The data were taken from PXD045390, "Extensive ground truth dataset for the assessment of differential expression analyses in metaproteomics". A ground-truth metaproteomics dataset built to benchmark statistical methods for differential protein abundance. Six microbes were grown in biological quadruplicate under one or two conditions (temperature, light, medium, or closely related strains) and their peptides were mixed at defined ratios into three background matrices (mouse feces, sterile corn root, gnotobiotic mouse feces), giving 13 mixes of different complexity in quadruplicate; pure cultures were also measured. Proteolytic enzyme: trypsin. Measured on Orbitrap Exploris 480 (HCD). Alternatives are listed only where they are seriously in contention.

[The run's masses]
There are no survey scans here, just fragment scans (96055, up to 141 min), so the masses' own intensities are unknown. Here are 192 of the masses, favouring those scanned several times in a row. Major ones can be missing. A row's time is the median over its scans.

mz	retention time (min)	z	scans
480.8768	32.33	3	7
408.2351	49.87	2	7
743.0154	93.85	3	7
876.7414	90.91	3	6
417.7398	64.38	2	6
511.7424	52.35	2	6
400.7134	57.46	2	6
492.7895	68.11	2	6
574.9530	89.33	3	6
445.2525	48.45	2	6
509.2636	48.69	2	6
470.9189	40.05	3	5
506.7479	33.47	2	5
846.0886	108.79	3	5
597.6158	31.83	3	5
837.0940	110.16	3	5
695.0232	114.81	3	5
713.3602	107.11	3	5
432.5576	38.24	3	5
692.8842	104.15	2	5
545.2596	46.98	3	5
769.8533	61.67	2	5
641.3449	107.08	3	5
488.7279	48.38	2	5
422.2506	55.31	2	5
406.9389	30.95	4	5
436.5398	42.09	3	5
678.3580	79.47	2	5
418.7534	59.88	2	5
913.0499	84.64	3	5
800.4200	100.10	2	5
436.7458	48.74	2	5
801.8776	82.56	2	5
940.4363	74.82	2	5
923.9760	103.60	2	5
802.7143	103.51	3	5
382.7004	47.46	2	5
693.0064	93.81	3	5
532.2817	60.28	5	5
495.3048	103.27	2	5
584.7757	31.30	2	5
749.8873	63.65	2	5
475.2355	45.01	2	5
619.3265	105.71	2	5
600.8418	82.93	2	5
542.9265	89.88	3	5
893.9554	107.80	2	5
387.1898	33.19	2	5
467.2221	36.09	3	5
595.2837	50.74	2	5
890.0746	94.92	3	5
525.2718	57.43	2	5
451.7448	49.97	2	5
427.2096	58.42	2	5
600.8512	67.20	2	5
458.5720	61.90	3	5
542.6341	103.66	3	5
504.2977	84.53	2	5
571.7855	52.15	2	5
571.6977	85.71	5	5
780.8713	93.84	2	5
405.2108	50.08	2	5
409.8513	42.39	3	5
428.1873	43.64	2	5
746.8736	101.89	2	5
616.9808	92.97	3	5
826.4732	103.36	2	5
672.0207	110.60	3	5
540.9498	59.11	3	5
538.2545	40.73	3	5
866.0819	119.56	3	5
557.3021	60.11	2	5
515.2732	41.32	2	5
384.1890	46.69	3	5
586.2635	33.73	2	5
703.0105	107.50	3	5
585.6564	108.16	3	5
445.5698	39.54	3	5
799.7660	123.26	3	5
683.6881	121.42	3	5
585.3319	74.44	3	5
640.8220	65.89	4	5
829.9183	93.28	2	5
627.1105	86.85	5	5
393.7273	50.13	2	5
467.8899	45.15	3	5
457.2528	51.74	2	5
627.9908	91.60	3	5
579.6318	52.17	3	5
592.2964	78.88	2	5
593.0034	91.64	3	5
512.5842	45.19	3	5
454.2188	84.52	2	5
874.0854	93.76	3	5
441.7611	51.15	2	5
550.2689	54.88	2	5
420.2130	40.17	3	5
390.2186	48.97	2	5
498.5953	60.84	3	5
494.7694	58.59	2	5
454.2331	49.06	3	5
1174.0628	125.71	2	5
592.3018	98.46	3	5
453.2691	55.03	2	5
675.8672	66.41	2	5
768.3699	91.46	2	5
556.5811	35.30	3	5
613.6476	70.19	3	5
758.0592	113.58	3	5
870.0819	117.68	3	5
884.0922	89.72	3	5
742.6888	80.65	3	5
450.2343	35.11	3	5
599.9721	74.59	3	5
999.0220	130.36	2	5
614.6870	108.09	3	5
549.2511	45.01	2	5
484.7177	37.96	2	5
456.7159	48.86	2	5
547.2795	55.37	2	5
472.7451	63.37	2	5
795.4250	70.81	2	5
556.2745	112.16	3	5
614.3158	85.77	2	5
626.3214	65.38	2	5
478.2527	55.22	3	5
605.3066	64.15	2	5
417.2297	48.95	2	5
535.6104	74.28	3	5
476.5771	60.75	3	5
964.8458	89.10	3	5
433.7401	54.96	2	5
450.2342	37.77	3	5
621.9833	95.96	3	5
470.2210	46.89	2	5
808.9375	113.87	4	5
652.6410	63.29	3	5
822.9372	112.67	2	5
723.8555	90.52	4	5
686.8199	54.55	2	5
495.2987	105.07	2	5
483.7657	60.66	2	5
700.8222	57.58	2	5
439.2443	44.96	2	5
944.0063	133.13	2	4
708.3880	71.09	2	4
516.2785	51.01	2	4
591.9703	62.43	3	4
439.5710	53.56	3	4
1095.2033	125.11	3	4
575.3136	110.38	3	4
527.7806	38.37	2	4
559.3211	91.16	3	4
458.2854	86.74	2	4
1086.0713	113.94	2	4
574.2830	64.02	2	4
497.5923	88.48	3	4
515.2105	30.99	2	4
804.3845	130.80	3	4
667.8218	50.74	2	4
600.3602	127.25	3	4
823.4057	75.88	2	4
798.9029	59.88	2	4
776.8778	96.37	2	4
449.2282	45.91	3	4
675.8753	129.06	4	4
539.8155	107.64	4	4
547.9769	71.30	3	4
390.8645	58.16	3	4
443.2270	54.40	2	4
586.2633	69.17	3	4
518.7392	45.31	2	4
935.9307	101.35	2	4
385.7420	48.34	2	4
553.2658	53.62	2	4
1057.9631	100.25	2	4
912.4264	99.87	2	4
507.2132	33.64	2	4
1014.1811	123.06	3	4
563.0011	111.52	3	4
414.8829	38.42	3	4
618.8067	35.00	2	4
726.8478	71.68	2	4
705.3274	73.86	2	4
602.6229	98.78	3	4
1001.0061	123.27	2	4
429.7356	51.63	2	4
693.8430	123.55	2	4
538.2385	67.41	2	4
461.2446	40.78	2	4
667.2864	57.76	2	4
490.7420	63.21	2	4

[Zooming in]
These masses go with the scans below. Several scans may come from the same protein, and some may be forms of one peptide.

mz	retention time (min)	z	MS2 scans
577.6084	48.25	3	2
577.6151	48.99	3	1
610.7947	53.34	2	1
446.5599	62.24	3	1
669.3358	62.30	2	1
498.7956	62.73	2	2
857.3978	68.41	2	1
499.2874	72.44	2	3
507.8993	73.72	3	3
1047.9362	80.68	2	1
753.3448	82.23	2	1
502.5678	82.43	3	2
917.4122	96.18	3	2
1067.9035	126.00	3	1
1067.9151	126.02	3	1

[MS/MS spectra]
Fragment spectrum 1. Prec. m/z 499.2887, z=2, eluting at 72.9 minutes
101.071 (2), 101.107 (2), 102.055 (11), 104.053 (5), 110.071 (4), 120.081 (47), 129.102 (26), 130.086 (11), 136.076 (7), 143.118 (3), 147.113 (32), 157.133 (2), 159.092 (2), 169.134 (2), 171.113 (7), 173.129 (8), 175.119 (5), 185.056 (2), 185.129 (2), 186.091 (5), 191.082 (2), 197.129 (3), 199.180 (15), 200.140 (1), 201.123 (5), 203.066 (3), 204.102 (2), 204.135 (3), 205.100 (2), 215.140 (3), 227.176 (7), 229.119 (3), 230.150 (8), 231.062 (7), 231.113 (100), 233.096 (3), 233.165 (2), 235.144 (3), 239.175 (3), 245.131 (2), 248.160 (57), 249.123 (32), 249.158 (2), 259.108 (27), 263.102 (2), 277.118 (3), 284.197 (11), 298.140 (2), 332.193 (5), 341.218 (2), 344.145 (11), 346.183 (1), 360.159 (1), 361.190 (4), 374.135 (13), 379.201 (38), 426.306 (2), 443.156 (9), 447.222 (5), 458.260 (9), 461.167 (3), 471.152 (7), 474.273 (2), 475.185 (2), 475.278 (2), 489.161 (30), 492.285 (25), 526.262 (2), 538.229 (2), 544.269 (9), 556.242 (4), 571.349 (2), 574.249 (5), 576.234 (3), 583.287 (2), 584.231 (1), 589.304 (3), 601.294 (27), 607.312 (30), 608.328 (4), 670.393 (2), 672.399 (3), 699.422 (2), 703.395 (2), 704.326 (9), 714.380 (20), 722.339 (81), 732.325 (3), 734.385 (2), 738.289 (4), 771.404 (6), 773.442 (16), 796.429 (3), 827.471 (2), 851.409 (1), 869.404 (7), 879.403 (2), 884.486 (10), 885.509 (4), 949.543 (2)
Marked peaks:
| m/z | ion |
|---|---|
| 147.113 | y1 |
| 204.135 | y2 |
| 332.193 | y4 |
| 447.222 | y5 |
| 544.269 | y6 |
| 601.294 | y7 |
| 714.380 | y8 |
| 884.486 | y10 |
| 171.113 | b2 |
| 284.197 | b3 |
| 129.102 | y1-18 |
| 130.086 | y1-17 |
| 143.118 | a2 |
| 101.107 | immonium K |
Peptide: IGILGPN[Deamidated]GAGK (0.98)
Protein: Energy-dependent translational throttle protein EttA (ettA, Q1ME07, Rhizobium johnstonii)

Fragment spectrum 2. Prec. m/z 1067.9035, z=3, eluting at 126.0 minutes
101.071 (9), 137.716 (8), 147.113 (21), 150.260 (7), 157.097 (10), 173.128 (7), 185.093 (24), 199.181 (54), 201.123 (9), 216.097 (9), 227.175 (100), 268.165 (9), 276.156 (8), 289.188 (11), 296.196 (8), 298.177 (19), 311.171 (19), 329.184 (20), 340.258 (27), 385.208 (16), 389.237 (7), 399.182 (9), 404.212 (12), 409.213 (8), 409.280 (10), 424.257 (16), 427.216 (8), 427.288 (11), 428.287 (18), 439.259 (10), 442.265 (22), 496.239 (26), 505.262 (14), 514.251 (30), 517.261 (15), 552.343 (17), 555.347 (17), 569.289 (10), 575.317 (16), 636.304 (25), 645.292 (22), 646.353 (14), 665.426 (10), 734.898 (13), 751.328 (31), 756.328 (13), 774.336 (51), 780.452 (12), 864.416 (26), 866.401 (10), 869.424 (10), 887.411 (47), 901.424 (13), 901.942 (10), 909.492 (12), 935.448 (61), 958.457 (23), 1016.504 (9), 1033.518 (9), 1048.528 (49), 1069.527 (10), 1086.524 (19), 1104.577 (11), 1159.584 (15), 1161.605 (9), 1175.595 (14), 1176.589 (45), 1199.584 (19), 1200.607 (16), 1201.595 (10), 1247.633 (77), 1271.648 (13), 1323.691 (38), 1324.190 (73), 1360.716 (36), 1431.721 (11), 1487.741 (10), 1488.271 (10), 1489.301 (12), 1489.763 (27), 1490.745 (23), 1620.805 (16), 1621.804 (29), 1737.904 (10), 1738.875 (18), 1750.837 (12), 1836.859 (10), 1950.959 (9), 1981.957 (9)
Marked peaks:
| m/z | ion |
|---|---|
| 147.113 | y1 |
| 276.156 | y2 |
| 389.237 | y3 |
| 575.317 | y4 |
| 646.353 | y5 |
| 1175.595 | y10 |
| 1738.875 | y15 |
| 1048.528 | y18^2 |
| 1161.605 | y20^2 |
| 1324.190 | y23^2 |
| 1431.721 | y25^2 |
| 1488.271 | y26^2 |
| 227.175 | b2 |
| 340.258 | b3 |
| 427.288 | b4 |
| 555.347 | b5 |
| 1271.648 | y11-17 |
| 409.280 | b4-18 |
| 199.181 | a2 |
| 311.171 | internal LSQ-18 |
| 329.184 | internal LSQ |
| 442.265 | internal LLSQ |
| 552.343 | internal PDLLL |
| 665.426 | internal PDLLLL |
| 101.071 | immonium Q |
Peptide: LLLSQPDLLLLDEPTN[Deamidated]HLDAETIAWLEK (0.75)
Protein: Energy-dependent translational throttle protein EttA (ettA, Q1ME07, Rhizobium johnstonii), if the peptide is right

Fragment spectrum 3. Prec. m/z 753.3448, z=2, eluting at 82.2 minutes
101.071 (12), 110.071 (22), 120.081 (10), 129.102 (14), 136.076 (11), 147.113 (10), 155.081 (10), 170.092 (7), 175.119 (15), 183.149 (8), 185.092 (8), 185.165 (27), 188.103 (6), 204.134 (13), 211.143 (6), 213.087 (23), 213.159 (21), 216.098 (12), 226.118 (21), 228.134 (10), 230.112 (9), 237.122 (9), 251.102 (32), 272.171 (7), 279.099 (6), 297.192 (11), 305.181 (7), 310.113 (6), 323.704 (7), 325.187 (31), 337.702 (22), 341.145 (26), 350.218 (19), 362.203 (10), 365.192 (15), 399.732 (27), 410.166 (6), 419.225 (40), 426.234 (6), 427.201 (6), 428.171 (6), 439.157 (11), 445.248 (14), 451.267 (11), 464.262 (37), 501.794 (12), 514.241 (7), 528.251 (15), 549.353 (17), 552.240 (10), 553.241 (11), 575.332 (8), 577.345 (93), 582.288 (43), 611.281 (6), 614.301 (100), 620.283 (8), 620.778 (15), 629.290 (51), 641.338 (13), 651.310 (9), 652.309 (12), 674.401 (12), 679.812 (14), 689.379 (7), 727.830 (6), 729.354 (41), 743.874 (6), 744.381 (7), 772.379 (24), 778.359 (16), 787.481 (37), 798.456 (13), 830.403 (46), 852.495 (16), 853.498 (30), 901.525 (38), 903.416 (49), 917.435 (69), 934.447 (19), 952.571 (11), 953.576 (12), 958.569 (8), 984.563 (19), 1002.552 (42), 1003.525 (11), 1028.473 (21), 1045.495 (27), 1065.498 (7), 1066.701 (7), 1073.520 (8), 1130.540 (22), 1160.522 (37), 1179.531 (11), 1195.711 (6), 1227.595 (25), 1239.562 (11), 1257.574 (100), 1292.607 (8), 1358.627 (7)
Marked peaks:
| m/z | ion |
|---|---|
| 175.119 | y1 |
| 427.201 | y3 |
| 528.251 | y4 |
| 641.338 | y5 |
| 772.379 | y6 |
| 903.416 | y7 |
| 1073.520 | y9 |
| 1130.540 | y10 |
| 1227.595 | y11 |
| 614.301 | y11^2 |
| 279.099 | b2 |
| 251.102 | a2 |
| 110.071 | immonium H |
| 136.076 | immonium Y |
Peptide: DYPGAVMMITHDR (0.99)
Protein: Energy-dependent translational throttle protein EttA (ettA, Q1ME07, Rhizobium johnstonii)
Probable second peptide in the scan: LVHNLPLNTPDQSTFYGGTGK/3 at m/z 753.72, with y1 147.113, y2 204.134, b2 213.159, y3 305.181, b3 350.218, y4 362.203, y5 419.225, b4 464.262, b5 577.345, y6 582.288, b6 674.401, y7 729.354, b7 787.481, y8 830.403, b8 901.525, y9 917.435, y10 1045.495, y11 1160.522, y12 1257.574, y13 1358.627

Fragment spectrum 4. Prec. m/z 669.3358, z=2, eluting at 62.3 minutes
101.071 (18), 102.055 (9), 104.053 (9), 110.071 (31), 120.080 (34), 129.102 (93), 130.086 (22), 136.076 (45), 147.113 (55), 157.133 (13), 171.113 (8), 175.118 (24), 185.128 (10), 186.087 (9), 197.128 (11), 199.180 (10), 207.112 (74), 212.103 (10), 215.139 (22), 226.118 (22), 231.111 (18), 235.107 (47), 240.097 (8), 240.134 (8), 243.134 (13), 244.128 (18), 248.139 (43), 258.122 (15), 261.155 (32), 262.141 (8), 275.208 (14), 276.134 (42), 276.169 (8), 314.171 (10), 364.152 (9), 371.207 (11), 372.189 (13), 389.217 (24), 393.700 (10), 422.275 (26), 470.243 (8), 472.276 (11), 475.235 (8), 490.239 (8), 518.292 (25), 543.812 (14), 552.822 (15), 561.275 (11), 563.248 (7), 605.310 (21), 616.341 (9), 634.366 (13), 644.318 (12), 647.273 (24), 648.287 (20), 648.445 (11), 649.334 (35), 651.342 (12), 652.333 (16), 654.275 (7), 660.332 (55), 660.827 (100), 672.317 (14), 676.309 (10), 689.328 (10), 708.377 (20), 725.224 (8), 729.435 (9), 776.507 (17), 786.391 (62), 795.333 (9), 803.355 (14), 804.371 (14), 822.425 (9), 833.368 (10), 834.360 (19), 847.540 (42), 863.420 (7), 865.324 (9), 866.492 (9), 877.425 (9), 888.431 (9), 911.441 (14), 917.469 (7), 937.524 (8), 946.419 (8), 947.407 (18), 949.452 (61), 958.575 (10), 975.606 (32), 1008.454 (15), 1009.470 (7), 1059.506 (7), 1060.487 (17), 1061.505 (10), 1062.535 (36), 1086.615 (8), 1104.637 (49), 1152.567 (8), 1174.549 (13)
Marked peaks:
| m/z | ion |
|---|---|
| 147.113 | y1 |
| 261.155 | y2 |
| 518.292 | y5 |
| 649.334 | y6 |
| 786.391 | y7 |
| 393.700 | y7^2 |
| 949.452 | y8 |
| 475.235 | y8^2 |
| 1062.535 | y9 |
| 605.310 | y10^2 |
| 276.134 | b2 |
| 389.217 | b3 |
| 129.102 | y1-18 |
| 130.086 | y1-17 |
| 244.128 | y2-17 |
| 258.122 | b2-18 |
| 371.207 | b3-18 |
| 372.189 | b3-17 |
| 672.317 | b5-17 |
| 803.355 | b6-17 |
| 946.419 | b8-18 |
| 947.407 | b8-17 |
| 1059.506 | b9-18 |
| 1060.487 | b9-17 |
| 101.071 | a1 |
| 248.139 | a2 |
| 660.332 | precursor-18^2 |
| 660.827 | precursor-17^2 |
| 171.113 | internal GL |
| 104.053 | immonium M |
| 110.071 | immonium H |
| 120.080 | immonium F |
| 136.076 | immonium Y |
Peptide: QFIYHMSGLNK (0.99)
Protein: Energy-dependent translational throttle protein EttA (ettA, Q1ME07, Rhizobium johnstonii)
Probable second peptide in the scan: AYEQAQLIFKK/2 at m/z 669.87, with b2 235.107, y2 275.208, b3 364.152, y3 422.275, b5 563.248, y5 648.445, y6 776.507, y7 847.540, b8 917.469, y9 1104.637

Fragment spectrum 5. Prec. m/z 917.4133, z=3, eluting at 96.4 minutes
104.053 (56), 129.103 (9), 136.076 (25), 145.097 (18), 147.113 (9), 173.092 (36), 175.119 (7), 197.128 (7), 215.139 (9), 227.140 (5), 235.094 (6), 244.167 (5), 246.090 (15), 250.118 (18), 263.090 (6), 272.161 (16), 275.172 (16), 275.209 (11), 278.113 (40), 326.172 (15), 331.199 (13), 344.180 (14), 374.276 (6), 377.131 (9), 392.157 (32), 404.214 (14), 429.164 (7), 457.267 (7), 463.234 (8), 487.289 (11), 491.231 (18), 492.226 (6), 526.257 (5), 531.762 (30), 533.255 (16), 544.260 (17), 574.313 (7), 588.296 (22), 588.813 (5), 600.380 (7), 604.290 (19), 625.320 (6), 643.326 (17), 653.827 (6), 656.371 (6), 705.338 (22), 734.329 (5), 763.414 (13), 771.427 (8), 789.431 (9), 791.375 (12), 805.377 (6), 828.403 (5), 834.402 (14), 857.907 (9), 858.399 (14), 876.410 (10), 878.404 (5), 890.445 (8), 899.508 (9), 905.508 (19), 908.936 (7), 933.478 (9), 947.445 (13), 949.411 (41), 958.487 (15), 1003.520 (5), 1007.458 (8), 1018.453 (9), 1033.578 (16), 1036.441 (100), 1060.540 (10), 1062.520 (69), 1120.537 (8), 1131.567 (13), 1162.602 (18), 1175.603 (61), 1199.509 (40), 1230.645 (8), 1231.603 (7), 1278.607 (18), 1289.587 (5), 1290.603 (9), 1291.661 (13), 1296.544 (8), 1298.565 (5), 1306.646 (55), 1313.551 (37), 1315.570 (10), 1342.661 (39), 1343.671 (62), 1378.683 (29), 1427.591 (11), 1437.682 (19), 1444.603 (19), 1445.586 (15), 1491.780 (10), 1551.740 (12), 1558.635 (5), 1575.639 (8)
Marked peaks:
| m/z | ion |
|---|---|
| 147.113 | y1 |
| 275.172 | y3 |
| 404.214 | y4 |
| 533.255 | y5 |
| 604.290 | y6 |
| 705.338 | y7 |
| 949.411 | y9 |
| 1036.441 | y10 |
| 1199.509 | y11 |
| 1313.551 | y12 |
| 1444.603 | y13 |
| 1575.639 | y14 |
| 1289.587 | y22^2 |
| 173.092 | b2 |
| 272.161 | b3 |
| 656.371 | b6 |
| 933.478 | b8 |
| 1062.520 | b9 |
| 531.762 | b9^2 |
| 1175.603 | b10 |
| 1306.646 | b11 |
| 653.827 | b11^2 |
| 1437.682 | b12 |
| 1551.740 | b13 |
| 857.907 | b14^2 |
| 129.103 | y1-18 |
| 145.097 | a2 |
| 244.167 | a3 |
| 235.094 | internal MM-28 |
| 246.090 | internal MN |
| 250.118 | internal YN-28 |
| 263.090 | internal MM |
| 278.113 | internal YN |
| 377.131 | internal MMN |
| 104.053 | immonium M |
| 136.076 | immonium Y |
Peptide: TAVLDRYNELMMNYSDETAEEGAK (0.99)
Protein: Energy-dependent translational throttle protein EttA (ettA, Q1ME07, Rhizobium johnstonii)

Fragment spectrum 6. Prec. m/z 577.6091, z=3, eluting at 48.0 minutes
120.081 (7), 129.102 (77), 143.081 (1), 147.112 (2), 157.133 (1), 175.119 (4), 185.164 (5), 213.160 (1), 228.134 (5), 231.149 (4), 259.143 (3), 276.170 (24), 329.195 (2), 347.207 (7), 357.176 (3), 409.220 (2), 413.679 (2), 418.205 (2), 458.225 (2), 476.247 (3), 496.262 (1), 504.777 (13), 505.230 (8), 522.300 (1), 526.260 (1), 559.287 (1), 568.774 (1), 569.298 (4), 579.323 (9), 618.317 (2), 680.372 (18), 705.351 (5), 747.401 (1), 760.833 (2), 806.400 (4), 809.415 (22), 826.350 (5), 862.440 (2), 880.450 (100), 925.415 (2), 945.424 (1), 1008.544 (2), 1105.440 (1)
Marked peaks:
| m/z | ion |
|---|---|
| 175.119 | y1 |
| 418.205 | y4 |
| 618.317 | y6 |
| 705.351 | y7 |
| 806.400 | y8 |
| 826.350 | b7 |
| 413.679 | b7^2 |
| 925.415 | b8 |
Peptide: C[Carbamidomethyl]PPRDAEVTSLSGGER (0.90)
Protein: Energy-dependent translational throttle protein EttA (ettA, Q1ME07, Rhizobium johnstonii)

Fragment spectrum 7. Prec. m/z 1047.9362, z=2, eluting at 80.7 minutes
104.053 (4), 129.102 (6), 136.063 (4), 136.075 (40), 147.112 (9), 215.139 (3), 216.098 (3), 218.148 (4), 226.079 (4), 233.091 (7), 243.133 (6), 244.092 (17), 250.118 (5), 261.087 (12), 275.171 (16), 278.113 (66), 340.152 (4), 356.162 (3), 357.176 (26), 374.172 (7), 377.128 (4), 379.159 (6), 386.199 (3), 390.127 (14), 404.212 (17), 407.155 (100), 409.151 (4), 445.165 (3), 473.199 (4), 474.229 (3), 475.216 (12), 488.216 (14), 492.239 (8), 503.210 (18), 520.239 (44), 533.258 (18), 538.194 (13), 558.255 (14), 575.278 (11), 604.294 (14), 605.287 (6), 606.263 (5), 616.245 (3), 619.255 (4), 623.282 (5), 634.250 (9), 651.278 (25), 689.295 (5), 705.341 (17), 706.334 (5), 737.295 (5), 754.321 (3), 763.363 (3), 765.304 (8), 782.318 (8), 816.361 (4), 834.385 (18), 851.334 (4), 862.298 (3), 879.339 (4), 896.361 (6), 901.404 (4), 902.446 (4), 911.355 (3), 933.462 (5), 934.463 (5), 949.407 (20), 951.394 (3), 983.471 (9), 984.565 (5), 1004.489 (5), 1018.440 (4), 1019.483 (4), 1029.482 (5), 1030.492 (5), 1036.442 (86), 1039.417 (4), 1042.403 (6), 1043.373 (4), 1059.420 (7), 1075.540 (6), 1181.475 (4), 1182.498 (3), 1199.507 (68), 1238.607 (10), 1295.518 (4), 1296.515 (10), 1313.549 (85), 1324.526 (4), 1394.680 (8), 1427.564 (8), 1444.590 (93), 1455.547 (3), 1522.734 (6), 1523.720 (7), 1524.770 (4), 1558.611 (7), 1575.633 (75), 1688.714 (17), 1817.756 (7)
Relative to scan 5, the neutral mass is about 655.36 Da lighter. Shared peaks include scan 5's y6, y7, y9, y10, y11, y12, y13 and y14. Shifted by that mass: scan 5's b8 to 278.113 (b2 here), b9 to 407.155 (b3 here), b10 to 520.239 (b4 here), b11 to 651.278 (b5 here), b12 to 782.318 (b6 here).
Marked peaks:
| m/z | ion |
|---|---|
| 147.112 | y1 |
| 218.148 | y2 |
| 275.171 | y3 |
| 404.212 | y4 |
| 533.258 | y5 |
| 604.294 | y6 |
| 705.341 | y7 |
| 834.385 | y8 |
| 949.407 | y9 |
| 1036.442 | y10 |
| 1199.507 | y11 |
| 1313.549 | y12 |
| 1444.590 | y13 |
| 1575.633 | y14 |
| 1688.714 | y15 |
| 1817.756 | y16 |
| 278.113 | b2 |
| 407.155 | b3 |
| 520.239 | b4 |
| 651.278 | b5 |
| 782.318 | b6 |
| 896.361 | b7 |
| 1059.420 | b8 |
| 129.102 | y1-18 |
| 386.199 | y4-18 |
| 1018.440 | y10-18 |
| 1296.515 | y12-17 |
| 1427.564 | y13-17 |
| 1558.611 | y14-17 |
| 261.087 | b2-17 |
| 390.127 | b3-17 |
| 503.210 | b4-17 |
| 634.250 | b5-17 |
| 879.339 | b7-17 |
| 1042.403 | b8-17 |
| 250.118 | a2 |
| 379.159 | a3 |
| 623.282 | a5 |
| 754.321 | a6 |
| 1039.417 | precursor-17^2 |
| 215.139 | internal EL-28 |
| 216.098 | internal NE-28 |
| 243.133 | internal EL |
| 244.092 | internal NE |
| 356.162 | internal ELM-18 |
| 357.176 | internal NEL |
| 374.172 | internal ELM |
| 377.128 | internal MMN |
| 409.151 | internal MNY |
| 488.216 | internal NELM |
| 104.053 | immonium M |
| 136.075 | immonium Y |
Peptide: YNELMMNYSDETAEEGAK (0.99)
Protein: Energy-dependent translational throttle protein EttA (ettA, Q1ME07, Rhizobium johnstonii)

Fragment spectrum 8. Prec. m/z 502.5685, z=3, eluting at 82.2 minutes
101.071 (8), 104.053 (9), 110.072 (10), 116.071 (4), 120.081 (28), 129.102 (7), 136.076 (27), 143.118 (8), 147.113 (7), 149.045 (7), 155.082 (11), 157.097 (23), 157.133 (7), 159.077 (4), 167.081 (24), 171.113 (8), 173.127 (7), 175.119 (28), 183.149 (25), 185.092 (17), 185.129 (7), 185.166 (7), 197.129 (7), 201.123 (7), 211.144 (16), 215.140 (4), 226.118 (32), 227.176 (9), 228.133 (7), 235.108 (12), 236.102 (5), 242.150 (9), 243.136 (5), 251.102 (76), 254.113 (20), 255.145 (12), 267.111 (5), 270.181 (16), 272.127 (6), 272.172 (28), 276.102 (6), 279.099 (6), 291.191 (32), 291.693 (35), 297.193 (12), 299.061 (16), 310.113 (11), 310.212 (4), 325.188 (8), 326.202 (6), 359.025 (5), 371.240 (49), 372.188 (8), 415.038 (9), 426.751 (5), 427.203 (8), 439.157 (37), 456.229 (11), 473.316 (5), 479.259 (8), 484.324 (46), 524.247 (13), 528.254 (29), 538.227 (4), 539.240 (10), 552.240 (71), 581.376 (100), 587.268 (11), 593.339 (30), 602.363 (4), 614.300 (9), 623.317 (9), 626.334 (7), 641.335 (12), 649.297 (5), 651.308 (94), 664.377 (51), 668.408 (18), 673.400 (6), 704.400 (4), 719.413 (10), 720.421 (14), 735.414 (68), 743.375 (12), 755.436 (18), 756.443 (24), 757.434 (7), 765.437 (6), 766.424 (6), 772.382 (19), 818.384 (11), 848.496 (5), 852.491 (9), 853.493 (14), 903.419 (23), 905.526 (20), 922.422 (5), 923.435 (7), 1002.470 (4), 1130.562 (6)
Same neutral mass as scan 3, in a different charge state and at about the same time. Shared peaks include scan 3's y1, y3, y4, y5, y6, y7, y10 and y11^2.
Marked peaks:
| m/z | ion |
|---|---|
| 175.119 | y1 |
| 427.203 | y3 |
| 528.254 | y4 |
| 641.335 | y5 |
| 772.382 | y6 |
| 903.419 | y7 |
| 1002.470 | y8 |
| 1130.562 | y10 |
| 614.300 | y11^2 |
| 279.099 | b2 |
| 623.317 | y5-18 |
| 251.102 | a2 |
| 104.053 | immonium M |
| 110.072 | immonium H |
| 136.076 | immonium Y |
Peptide: DYPGAVMMITHDR (0.99)
Protein: Energy-dependent translational throttle protein EttA (ettA, Q1ME07, Rhizobium johnstonii)
Probable second peptide in the scan: VGIAAGTIFR/2 at m/z 502.80, with b2 157.097, b3 270.181, y5 593.339, y6 664.377, y7 735.414, y8 848.496, y9 905.526

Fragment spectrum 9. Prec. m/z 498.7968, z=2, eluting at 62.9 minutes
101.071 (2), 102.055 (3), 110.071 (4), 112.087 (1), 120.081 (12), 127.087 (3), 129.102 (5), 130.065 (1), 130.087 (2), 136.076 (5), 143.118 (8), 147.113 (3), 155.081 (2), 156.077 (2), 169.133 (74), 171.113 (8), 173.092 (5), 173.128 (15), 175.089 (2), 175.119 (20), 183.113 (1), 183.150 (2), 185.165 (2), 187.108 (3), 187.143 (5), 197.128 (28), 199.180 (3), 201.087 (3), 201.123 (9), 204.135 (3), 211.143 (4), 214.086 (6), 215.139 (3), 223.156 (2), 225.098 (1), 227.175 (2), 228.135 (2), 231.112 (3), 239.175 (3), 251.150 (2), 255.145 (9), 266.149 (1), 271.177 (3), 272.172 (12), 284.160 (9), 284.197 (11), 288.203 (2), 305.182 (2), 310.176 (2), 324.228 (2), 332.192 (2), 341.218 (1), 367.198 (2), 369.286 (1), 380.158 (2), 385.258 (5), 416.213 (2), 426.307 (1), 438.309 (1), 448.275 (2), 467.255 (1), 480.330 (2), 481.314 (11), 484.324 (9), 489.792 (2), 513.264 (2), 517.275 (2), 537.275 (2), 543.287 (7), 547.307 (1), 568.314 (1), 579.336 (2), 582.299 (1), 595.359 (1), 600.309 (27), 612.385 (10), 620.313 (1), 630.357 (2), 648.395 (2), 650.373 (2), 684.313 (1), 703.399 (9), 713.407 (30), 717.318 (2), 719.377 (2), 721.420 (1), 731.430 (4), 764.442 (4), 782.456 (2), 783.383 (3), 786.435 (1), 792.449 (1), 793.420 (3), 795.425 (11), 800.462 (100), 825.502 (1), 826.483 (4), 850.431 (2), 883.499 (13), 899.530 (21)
Against scan 1, the neutral mass is about 0.98 Da lighter. The peaks in common include that scan's b2, b3, y1, y2 and y4. Moved by the same mass: scan 1's y6 to 543.287, y7 to 600.309, y10 to 883.499.
Marked peaks:
| m/z | ion |
|---|---|
| 147.113 | y1 |
| 204.135 | y2 |
| 332.192 | y4 |
| 543.287 | y6 |
| 600.309 | y7 |
| 826.483 | y9 |
| 883.499 | y10 |
| 171.113 | b2 |
| 284.197 | b3 |
| 129.102 | y1-18 |
| 130.087 | y1-17 |
| 187.108 | y2-17 |
| 143.118 | a2 |
| 489.792 | precursor-18^2 |
Peptide: IGILGPNGAGK (0.95)
Protein: Energy-dependent translational throttle protein EttA (ettA, Q1ME07, Rhizobium johnstonii)

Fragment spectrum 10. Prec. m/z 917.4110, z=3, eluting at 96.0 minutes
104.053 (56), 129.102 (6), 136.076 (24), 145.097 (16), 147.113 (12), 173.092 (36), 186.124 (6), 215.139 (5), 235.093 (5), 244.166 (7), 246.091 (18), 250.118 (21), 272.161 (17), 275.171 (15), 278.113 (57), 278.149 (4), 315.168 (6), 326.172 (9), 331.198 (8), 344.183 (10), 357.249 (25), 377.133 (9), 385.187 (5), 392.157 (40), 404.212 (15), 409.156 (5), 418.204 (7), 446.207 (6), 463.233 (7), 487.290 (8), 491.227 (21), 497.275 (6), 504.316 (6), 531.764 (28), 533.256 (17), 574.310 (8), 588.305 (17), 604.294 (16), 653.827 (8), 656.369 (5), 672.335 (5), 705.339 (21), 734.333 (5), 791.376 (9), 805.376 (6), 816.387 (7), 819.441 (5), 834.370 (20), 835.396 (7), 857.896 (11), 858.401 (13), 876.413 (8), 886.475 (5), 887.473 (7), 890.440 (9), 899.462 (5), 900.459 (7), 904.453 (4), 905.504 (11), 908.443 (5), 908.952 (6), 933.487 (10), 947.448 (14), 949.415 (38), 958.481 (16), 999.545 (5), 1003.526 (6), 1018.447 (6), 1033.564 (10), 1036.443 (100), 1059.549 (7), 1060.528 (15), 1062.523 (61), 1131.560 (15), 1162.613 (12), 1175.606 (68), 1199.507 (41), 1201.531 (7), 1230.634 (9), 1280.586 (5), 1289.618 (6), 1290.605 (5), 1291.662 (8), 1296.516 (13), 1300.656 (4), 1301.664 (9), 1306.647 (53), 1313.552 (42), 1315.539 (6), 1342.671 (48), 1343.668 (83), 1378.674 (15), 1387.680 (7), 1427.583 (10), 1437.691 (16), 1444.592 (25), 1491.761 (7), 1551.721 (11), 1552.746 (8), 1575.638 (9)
Same precursor as scan 5 and at about the same time. Shared peaks include that scan's y6, y7, y9, y10, y11, y12, y13 and y14.
Marked peaks:
| m/z | ion |
|---|---|
| 147.113 | y1 |
| 275.171 | y3 |
| 404.212 | y4 |
| 533.256 | y5 |
| 604.294 | y6 |
| 705.339 | y7 |
| 949.415 | y9 |
| 1036.443 | y10 |
| 1199.507 | y11 |
| 1313.552 | y12 |
| 1444.592 | y13 |
| 1575.638 | y14 |
| 173.092 | b2 |
| 272.161 | b3 |
| 656.369 | b6 |
| 819.441 | b7 |
| 933.487 | b8 |
| 1062.523 | b9 |
| 531.764 | b9^2 |
| 1175.606 | b10 |
| 588.305 | b10^2 |
| 1306.647 | b11 |
| 653.827 | b11^2 |
| 1437.691 | b12 |
| 1551.721 | b13 |
| 857.896 | b14^2 |
| 129.102 | y1-18 |
| 1296.516 | y12-17 |
| 1289.618 | b11-17 |
| 145.097 | a2 |
| 244.166 | a3 |
| 246.091 | internal MN |
| 377.133 | internal MMN |
| 409.156 | internal MNY |
| 104.053 | immonium M |
| 136.076 | immonium Y |
| 858.401 | b14^2 13C |
Peptide: TAVLDRYNELMMNYSDETAEEGAK (0.99)
Protein: Energy-dependent translational throttle protein EttA (ettA, Q1ME07, Rhizobium johnstonii)
Probable second peptide in the scan: NYNVPWTPVTADNVDK/2 at m/z 916.94, with b2 278.113, b3 392.157, b4 491.227, y9 958.481, y12 1342.671

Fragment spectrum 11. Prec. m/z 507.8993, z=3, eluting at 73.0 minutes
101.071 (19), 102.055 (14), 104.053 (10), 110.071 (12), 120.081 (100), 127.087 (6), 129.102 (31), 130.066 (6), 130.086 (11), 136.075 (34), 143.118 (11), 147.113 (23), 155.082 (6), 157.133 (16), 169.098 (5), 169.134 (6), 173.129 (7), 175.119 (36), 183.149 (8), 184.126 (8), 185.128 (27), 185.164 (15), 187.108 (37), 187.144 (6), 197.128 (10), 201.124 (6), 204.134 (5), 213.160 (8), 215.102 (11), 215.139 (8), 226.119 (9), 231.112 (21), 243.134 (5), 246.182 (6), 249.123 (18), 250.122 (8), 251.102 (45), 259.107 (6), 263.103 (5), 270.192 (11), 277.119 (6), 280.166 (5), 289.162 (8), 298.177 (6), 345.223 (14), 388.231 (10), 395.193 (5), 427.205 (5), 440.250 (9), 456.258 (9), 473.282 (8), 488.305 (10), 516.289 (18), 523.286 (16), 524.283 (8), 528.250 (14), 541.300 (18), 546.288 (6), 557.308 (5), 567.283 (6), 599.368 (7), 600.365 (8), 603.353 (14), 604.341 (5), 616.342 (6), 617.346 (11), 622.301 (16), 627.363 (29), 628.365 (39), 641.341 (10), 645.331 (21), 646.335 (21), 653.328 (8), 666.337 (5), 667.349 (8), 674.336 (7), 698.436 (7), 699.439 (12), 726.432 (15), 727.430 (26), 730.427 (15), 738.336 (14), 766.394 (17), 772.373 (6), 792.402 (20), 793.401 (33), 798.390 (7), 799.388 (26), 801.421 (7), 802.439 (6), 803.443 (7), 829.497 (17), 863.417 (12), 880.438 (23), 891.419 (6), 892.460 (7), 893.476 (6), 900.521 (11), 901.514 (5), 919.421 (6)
Against scan 8, this peptide measures about 15.99 Da heavier. The peaks in common include scan 8's y1, y3, y4, y5 and y6. Moved by the same mass, divided by the ion's charge: scan 8's y7 to 919.421, y11^2 to 622.301.
Marked peaks:
| m/z | ion |
|---|---|
| 175.119 | y1 |
| 427.205 | y3 |
| 528.250 | y4 |
| 641.341 | y5 |
| 772.373 | y6 |
| 919.421 | y7 |
| 622.301 | y11^2 |
| 251.102 | a2 |
| 104.053 | immonium M |
| 110.071 | immonium H |
| 136.075 | immonium Y |
Peptide: DYPGAVM[Oxidation]MITHDR (0.75); else DYPGAVMM[Oxidation]ITHDR (0.10)
Protein: Energy-dependent translational throttle protein EttA (ettA, Q1ME07, Rhizobium johnstonii)
Probable second peptide in the scan: RLPPYVFEQVNR/3 at m/z 506.61, with b2 270.192, y2 289.162, y3 388.231, y4 516.289, b5 627.363, y5 645.331, b6 726.432, y6 792.402

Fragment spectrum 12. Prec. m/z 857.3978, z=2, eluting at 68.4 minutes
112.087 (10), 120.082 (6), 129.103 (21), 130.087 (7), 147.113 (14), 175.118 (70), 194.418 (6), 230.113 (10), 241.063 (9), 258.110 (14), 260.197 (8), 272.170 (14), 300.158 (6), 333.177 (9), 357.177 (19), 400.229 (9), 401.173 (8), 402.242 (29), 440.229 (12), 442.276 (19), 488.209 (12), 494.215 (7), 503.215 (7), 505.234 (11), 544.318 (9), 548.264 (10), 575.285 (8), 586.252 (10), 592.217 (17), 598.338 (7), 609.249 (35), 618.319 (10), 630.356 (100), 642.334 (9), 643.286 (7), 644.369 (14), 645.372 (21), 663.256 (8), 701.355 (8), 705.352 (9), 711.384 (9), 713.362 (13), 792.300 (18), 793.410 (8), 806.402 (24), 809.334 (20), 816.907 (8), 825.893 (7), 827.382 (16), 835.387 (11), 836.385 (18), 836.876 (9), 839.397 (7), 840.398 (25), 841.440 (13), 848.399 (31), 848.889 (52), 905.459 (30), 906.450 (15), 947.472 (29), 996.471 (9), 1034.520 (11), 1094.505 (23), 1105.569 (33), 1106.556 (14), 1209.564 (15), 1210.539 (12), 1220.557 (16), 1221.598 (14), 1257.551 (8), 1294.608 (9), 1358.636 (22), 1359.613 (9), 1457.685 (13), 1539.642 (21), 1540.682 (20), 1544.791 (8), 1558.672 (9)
Against scan 6, this peptide measures about 17.02 Da lighter. Recurring here: that scan's y1, y6, y7 and y8. Shifted by that mass: scan 6's b7 to 809.334.
Marked peaks:
| m/z | ion |
|---|---|
| 175.118 | y1 |
| 505.234 | y5 |
| 618.319 | y6 |
| 705.352 | y7 |
| 806.402 | y8 |
| 905.459 | y9 |
| 1034.520 | y10 |
| 1105.569 | y11 |
| 1220.557 | y12 |
| 241.063 | b2 |
| 494.215 | b4 |
| 609.249 | b5 |
| 809.334 | b7 |
| 1209.564 | b11 |
| 401.173 | y4-17 |
| 488.209 | y5-17 |
| 592.217 | b5-17 |
| 663.256 | b6-17 |
| 792.300 | b7-17 |
| 848.399 | precursor-18^2 |
| 848.889 | precursor-17^2 |
| 112.087 | immonium R-17 |
Peptide: C[Pyro-carbamidomethyl]PPRDAEVTSLSGGER (0.75)
Protein: Energy-dependent translational throttle protein EttA (ettA, Q1ME07, Rhizobium johnstonii), if the peptide is right

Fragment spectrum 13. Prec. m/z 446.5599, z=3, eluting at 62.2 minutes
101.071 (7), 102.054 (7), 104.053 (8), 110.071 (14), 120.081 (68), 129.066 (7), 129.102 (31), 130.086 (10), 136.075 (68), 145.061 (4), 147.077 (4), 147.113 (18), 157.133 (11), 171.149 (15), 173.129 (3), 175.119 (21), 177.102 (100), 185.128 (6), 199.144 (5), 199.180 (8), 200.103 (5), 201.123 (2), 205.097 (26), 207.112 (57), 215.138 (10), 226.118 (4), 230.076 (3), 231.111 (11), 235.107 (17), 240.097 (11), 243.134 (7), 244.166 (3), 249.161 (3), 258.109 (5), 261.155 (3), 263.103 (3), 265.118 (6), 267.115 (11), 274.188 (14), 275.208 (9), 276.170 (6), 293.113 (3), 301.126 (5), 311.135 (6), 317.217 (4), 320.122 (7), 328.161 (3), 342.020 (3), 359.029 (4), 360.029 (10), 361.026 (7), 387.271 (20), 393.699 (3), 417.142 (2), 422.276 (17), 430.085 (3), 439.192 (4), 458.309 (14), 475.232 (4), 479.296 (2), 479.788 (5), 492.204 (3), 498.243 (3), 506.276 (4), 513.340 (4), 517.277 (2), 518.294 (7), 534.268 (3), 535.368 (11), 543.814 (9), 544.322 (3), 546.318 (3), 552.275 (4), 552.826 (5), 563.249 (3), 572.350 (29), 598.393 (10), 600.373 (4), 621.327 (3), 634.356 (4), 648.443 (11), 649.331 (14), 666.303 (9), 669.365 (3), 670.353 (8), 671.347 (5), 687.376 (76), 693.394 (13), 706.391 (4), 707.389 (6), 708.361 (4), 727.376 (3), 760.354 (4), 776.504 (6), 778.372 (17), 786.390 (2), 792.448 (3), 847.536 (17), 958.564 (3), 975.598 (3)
The same neutral mass as scan 4, in a different charge state and at about the same time. Shared peaks include that scan's y1, y2, y5, y6, y7, y7^2 and y8^2.
Marked peaks:
| m/z | ion |
|---|---|
| 147.113 | y1 |
| 261.155 | y2 |
| 518.294 | y5 |
| 649.331 | y6 |
| 786.390 | y7 |
| 393.699 | y7^2 |
| 475.232 | y8^2 |
| 552.275 | b4 |
| 129.102 | y1-18 |
| 130.086 | y1-17 |
| 534.268 | b4-18 |
| 101.071 | a1 |
| 104.053 | immonium M |
| 110.071 | immonium H |
| 120.081 | immonium F |
| 136.075 | immonium Y |
Peptide: QFIYHMSGLNK (0.99)
Protein: Energy-dependent translational throttle protein EttA (ettA, Q1ME07, Rhizobium johnstonii)
Probable second peptide in the scan: AYEQAQLIFKK/3 at m/z 446.92, with b2 235.107, y2 275.208, y3 422.276, b4 492.204, b5 563.249, y5 648.443, y6 776.504, y7 847.536, y8 975.598

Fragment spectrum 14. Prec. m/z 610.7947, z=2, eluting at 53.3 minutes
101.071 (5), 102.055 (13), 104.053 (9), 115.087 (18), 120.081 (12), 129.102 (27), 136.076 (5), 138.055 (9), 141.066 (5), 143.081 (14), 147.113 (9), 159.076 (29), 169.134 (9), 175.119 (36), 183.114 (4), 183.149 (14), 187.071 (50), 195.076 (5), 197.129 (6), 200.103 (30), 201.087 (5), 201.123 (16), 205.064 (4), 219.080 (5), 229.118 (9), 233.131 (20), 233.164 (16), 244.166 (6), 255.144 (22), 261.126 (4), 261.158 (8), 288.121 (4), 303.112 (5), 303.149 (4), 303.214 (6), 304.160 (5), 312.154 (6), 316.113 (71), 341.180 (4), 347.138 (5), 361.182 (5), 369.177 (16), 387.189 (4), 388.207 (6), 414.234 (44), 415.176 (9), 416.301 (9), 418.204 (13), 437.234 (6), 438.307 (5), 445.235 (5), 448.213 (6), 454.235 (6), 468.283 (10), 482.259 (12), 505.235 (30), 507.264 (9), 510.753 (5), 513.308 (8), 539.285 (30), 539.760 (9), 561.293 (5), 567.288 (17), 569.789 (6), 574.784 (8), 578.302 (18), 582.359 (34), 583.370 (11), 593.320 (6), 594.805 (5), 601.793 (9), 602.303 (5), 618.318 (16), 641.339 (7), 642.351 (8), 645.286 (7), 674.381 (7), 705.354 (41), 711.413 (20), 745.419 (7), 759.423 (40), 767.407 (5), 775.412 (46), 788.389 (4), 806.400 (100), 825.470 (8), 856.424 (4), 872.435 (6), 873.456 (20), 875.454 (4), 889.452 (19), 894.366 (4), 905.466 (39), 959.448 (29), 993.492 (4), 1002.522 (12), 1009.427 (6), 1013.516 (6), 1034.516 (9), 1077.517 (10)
Relative to scan 6, the neutral mass is about 510.23 Da lighter. Recurring here: that scan's y1, y4, y6, y7 and y8. Moved by the same mass: that scan's b7 to 316.113 (b3 here), b8 to 415.176 (b4 here).
Marked peaks:
| m/z | ion |
|---|---|
| 175.119 | y1 |
| 304.160 | y2 |
| 361.182 | y3 |
| 418.204 | y4 |
| 505.235 | y5 |
| 618.318 | y6 |
| 705.354 | y7 |
| 806.400 | y8 |
| 905.466 | y9 |
| 1034.516 | y10 |
| 187.071 | b2 |
| 316.113 | b3 |
| 415.176 | b4 |
| 788.389 | y8-18 |
| 159.076 | a2 |
| 288.121 | a3 |
| 387.189 | a4 |
| 102.055 | immonium E |
Peptide: DAEVTSLSGGER (0.99)
Protein: Energy-dependent translational throttle protein EttA (ettA, Q1ME07, Rhizobium johnstonii)

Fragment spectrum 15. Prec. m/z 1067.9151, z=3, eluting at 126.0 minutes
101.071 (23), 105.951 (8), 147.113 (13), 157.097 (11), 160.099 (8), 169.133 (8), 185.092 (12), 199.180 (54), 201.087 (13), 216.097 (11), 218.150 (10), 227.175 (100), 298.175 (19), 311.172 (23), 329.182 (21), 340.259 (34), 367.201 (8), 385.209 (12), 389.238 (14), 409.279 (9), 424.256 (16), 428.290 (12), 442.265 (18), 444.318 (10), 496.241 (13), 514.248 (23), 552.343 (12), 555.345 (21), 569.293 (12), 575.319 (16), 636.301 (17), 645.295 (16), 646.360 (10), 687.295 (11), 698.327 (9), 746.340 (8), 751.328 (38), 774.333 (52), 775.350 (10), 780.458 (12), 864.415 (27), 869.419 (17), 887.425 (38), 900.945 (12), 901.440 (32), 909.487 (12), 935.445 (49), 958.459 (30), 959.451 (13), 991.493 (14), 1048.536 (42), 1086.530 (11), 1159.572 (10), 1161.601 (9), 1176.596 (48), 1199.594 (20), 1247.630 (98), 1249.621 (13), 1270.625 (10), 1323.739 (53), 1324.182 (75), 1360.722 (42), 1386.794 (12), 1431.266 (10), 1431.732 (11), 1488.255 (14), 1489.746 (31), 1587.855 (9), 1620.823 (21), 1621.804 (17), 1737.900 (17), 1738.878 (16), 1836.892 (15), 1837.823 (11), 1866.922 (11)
Marked peaks:
| m/z | ion |
|---|---|
| 147.113 | y1 |
| 389.238 | y3 |
| 575.319 | y4 |
| 646.360 | y5 |
| 1738.878 | y15 |
| 1161.601 | y20^2 |
| 1324.182 | y23^2 |
| 1431.732 | y25^2 |
| 1488.255 | y26^2 |
| 227.175 | b2 |
| 340.259 | b3 |
| 555.345 | b5 |
| 409.279 | b4-18 |
| 199.180 | a2 |
| 311.172 | internal LSQ-18 |
| 329.182 | internal LSQ |
| 442.265 | internal LLSQ |
| 552.343 | internal PDLLL |
| 101.071 | immonium Q |
Peptide: LLLSQPDLLLLDEPTN[Deamidated]HLDAETIAWLEK (0.80); else LLLSQPDLLLLDEPTNHLDAETIAWLEK picked at isotope +1 (0.10)
Protein: Energy-dependent translational throttle protein EttA (ettA, Q1ME07, Rhizobium johnstonii)

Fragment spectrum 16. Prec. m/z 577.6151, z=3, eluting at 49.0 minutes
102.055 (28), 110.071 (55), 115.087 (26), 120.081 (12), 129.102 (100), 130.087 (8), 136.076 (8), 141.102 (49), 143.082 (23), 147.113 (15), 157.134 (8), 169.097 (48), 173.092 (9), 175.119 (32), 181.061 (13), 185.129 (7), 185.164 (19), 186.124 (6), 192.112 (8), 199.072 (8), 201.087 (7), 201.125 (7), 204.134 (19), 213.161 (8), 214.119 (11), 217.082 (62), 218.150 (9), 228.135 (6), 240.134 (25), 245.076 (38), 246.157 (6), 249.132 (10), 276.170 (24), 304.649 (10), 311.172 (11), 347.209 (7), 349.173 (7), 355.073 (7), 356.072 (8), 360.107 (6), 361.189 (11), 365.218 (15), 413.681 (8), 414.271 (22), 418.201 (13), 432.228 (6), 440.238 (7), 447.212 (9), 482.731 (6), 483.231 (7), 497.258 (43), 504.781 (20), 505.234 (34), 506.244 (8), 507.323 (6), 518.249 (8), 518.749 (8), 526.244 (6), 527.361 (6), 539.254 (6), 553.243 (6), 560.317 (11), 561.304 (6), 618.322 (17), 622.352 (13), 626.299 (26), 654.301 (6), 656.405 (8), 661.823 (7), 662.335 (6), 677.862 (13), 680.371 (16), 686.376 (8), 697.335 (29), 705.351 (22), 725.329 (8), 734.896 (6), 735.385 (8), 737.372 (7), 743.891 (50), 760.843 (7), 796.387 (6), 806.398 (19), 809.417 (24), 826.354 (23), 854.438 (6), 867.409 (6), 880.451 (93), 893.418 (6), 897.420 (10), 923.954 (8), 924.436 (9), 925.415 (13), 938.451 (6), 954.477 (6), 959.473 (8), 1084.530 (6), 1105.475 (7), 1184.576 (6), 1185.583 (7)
Same precursor as scan 6. The peaks in common include that scan's b7, b7^2, b8, y1, y4, y6, y7 and y8.
Marked peaks:
| m/z | ion |
|---|---|
| 175.119 | y1 |
| 361.189 | y3 |
| 418.201 | y4 |
| 505.234 | y5 |
| 618.322 | y6 |
| 705.351 | y7 |
| 806.398 | y8 |
| 737.372 | y14^2 |
| 826.354 | b7 |
| 413.681 | b7^2 |
| 925.415 | b8 |
| 897.420 | a8 |
| 102.055 | immonium E |
Peptide: C[Carbamidomethyl]PPRDAEVTSLSGGER (0.90)
Protein: Energy-dependent translational throttle protein EttA (ettA, Q1ME07, Rhizobium johnstonii)

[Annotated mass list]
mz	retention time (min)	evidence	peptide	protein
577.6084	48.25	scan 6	C[Carbamidomethyl]PPRDAEVTSLSGGER	ettA
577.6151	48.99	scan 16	C[Carbamidomethyl]PPRDAEVTSLSGGER	ettA
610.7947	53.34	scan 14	DAEVTSLSGGER	ettA
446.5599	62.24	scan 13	QFIYHMSGLNK	ettA
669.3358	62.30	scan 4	QFIYHMSGLNK	ettA
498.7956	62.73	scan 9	IGILGPNGAGK	ettA
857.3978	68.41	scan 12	C[Pyro-carbamidomethyl]PPRDAEVTSLSGGER (uncertain)	ettA, if the peptide is right
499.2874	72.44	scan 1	IGILGPN[Deamidated]GAGK	ettA
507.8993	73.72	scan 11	DYPGAVM[Oxidation]MITHDR (site uncertain)	ettA
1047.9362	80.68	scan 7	YNELMMNYSDETAEEGAK	ettA
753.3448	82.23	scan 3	DYPGAVMMITHDR	ettA
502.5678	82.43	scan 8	DYPGAVMMITHDR	ettA
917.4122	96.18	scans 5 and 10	TAVLDRYNELMMNYSDETAEEGAK	ettA
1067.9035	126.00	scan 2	LLLSQPDLLLLDEPTN[Deamidated]HLDAETIAWLEK (uncertain)	ettA, if the peptide is right
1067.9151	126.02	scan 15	LLLSQPDLLLLDEPTN[Deamidated]HLDAETIAWLEK (uncertain)	ettA

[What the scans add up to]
- Scans 1, 3, 4, 5, 6, 7, 8, 9, 10, 11, 13, 14, 15 and 16: 8 peptides of Energy-dependent translational throttle protein EttA (ettA, Q1ME07, Rhizobium johnstonii). These scans cover residues 4-14, 35-45, 98-121, 147-162, 170-197 and 201-213 of its 549 residues. Scans 2 and 12 may belong here too.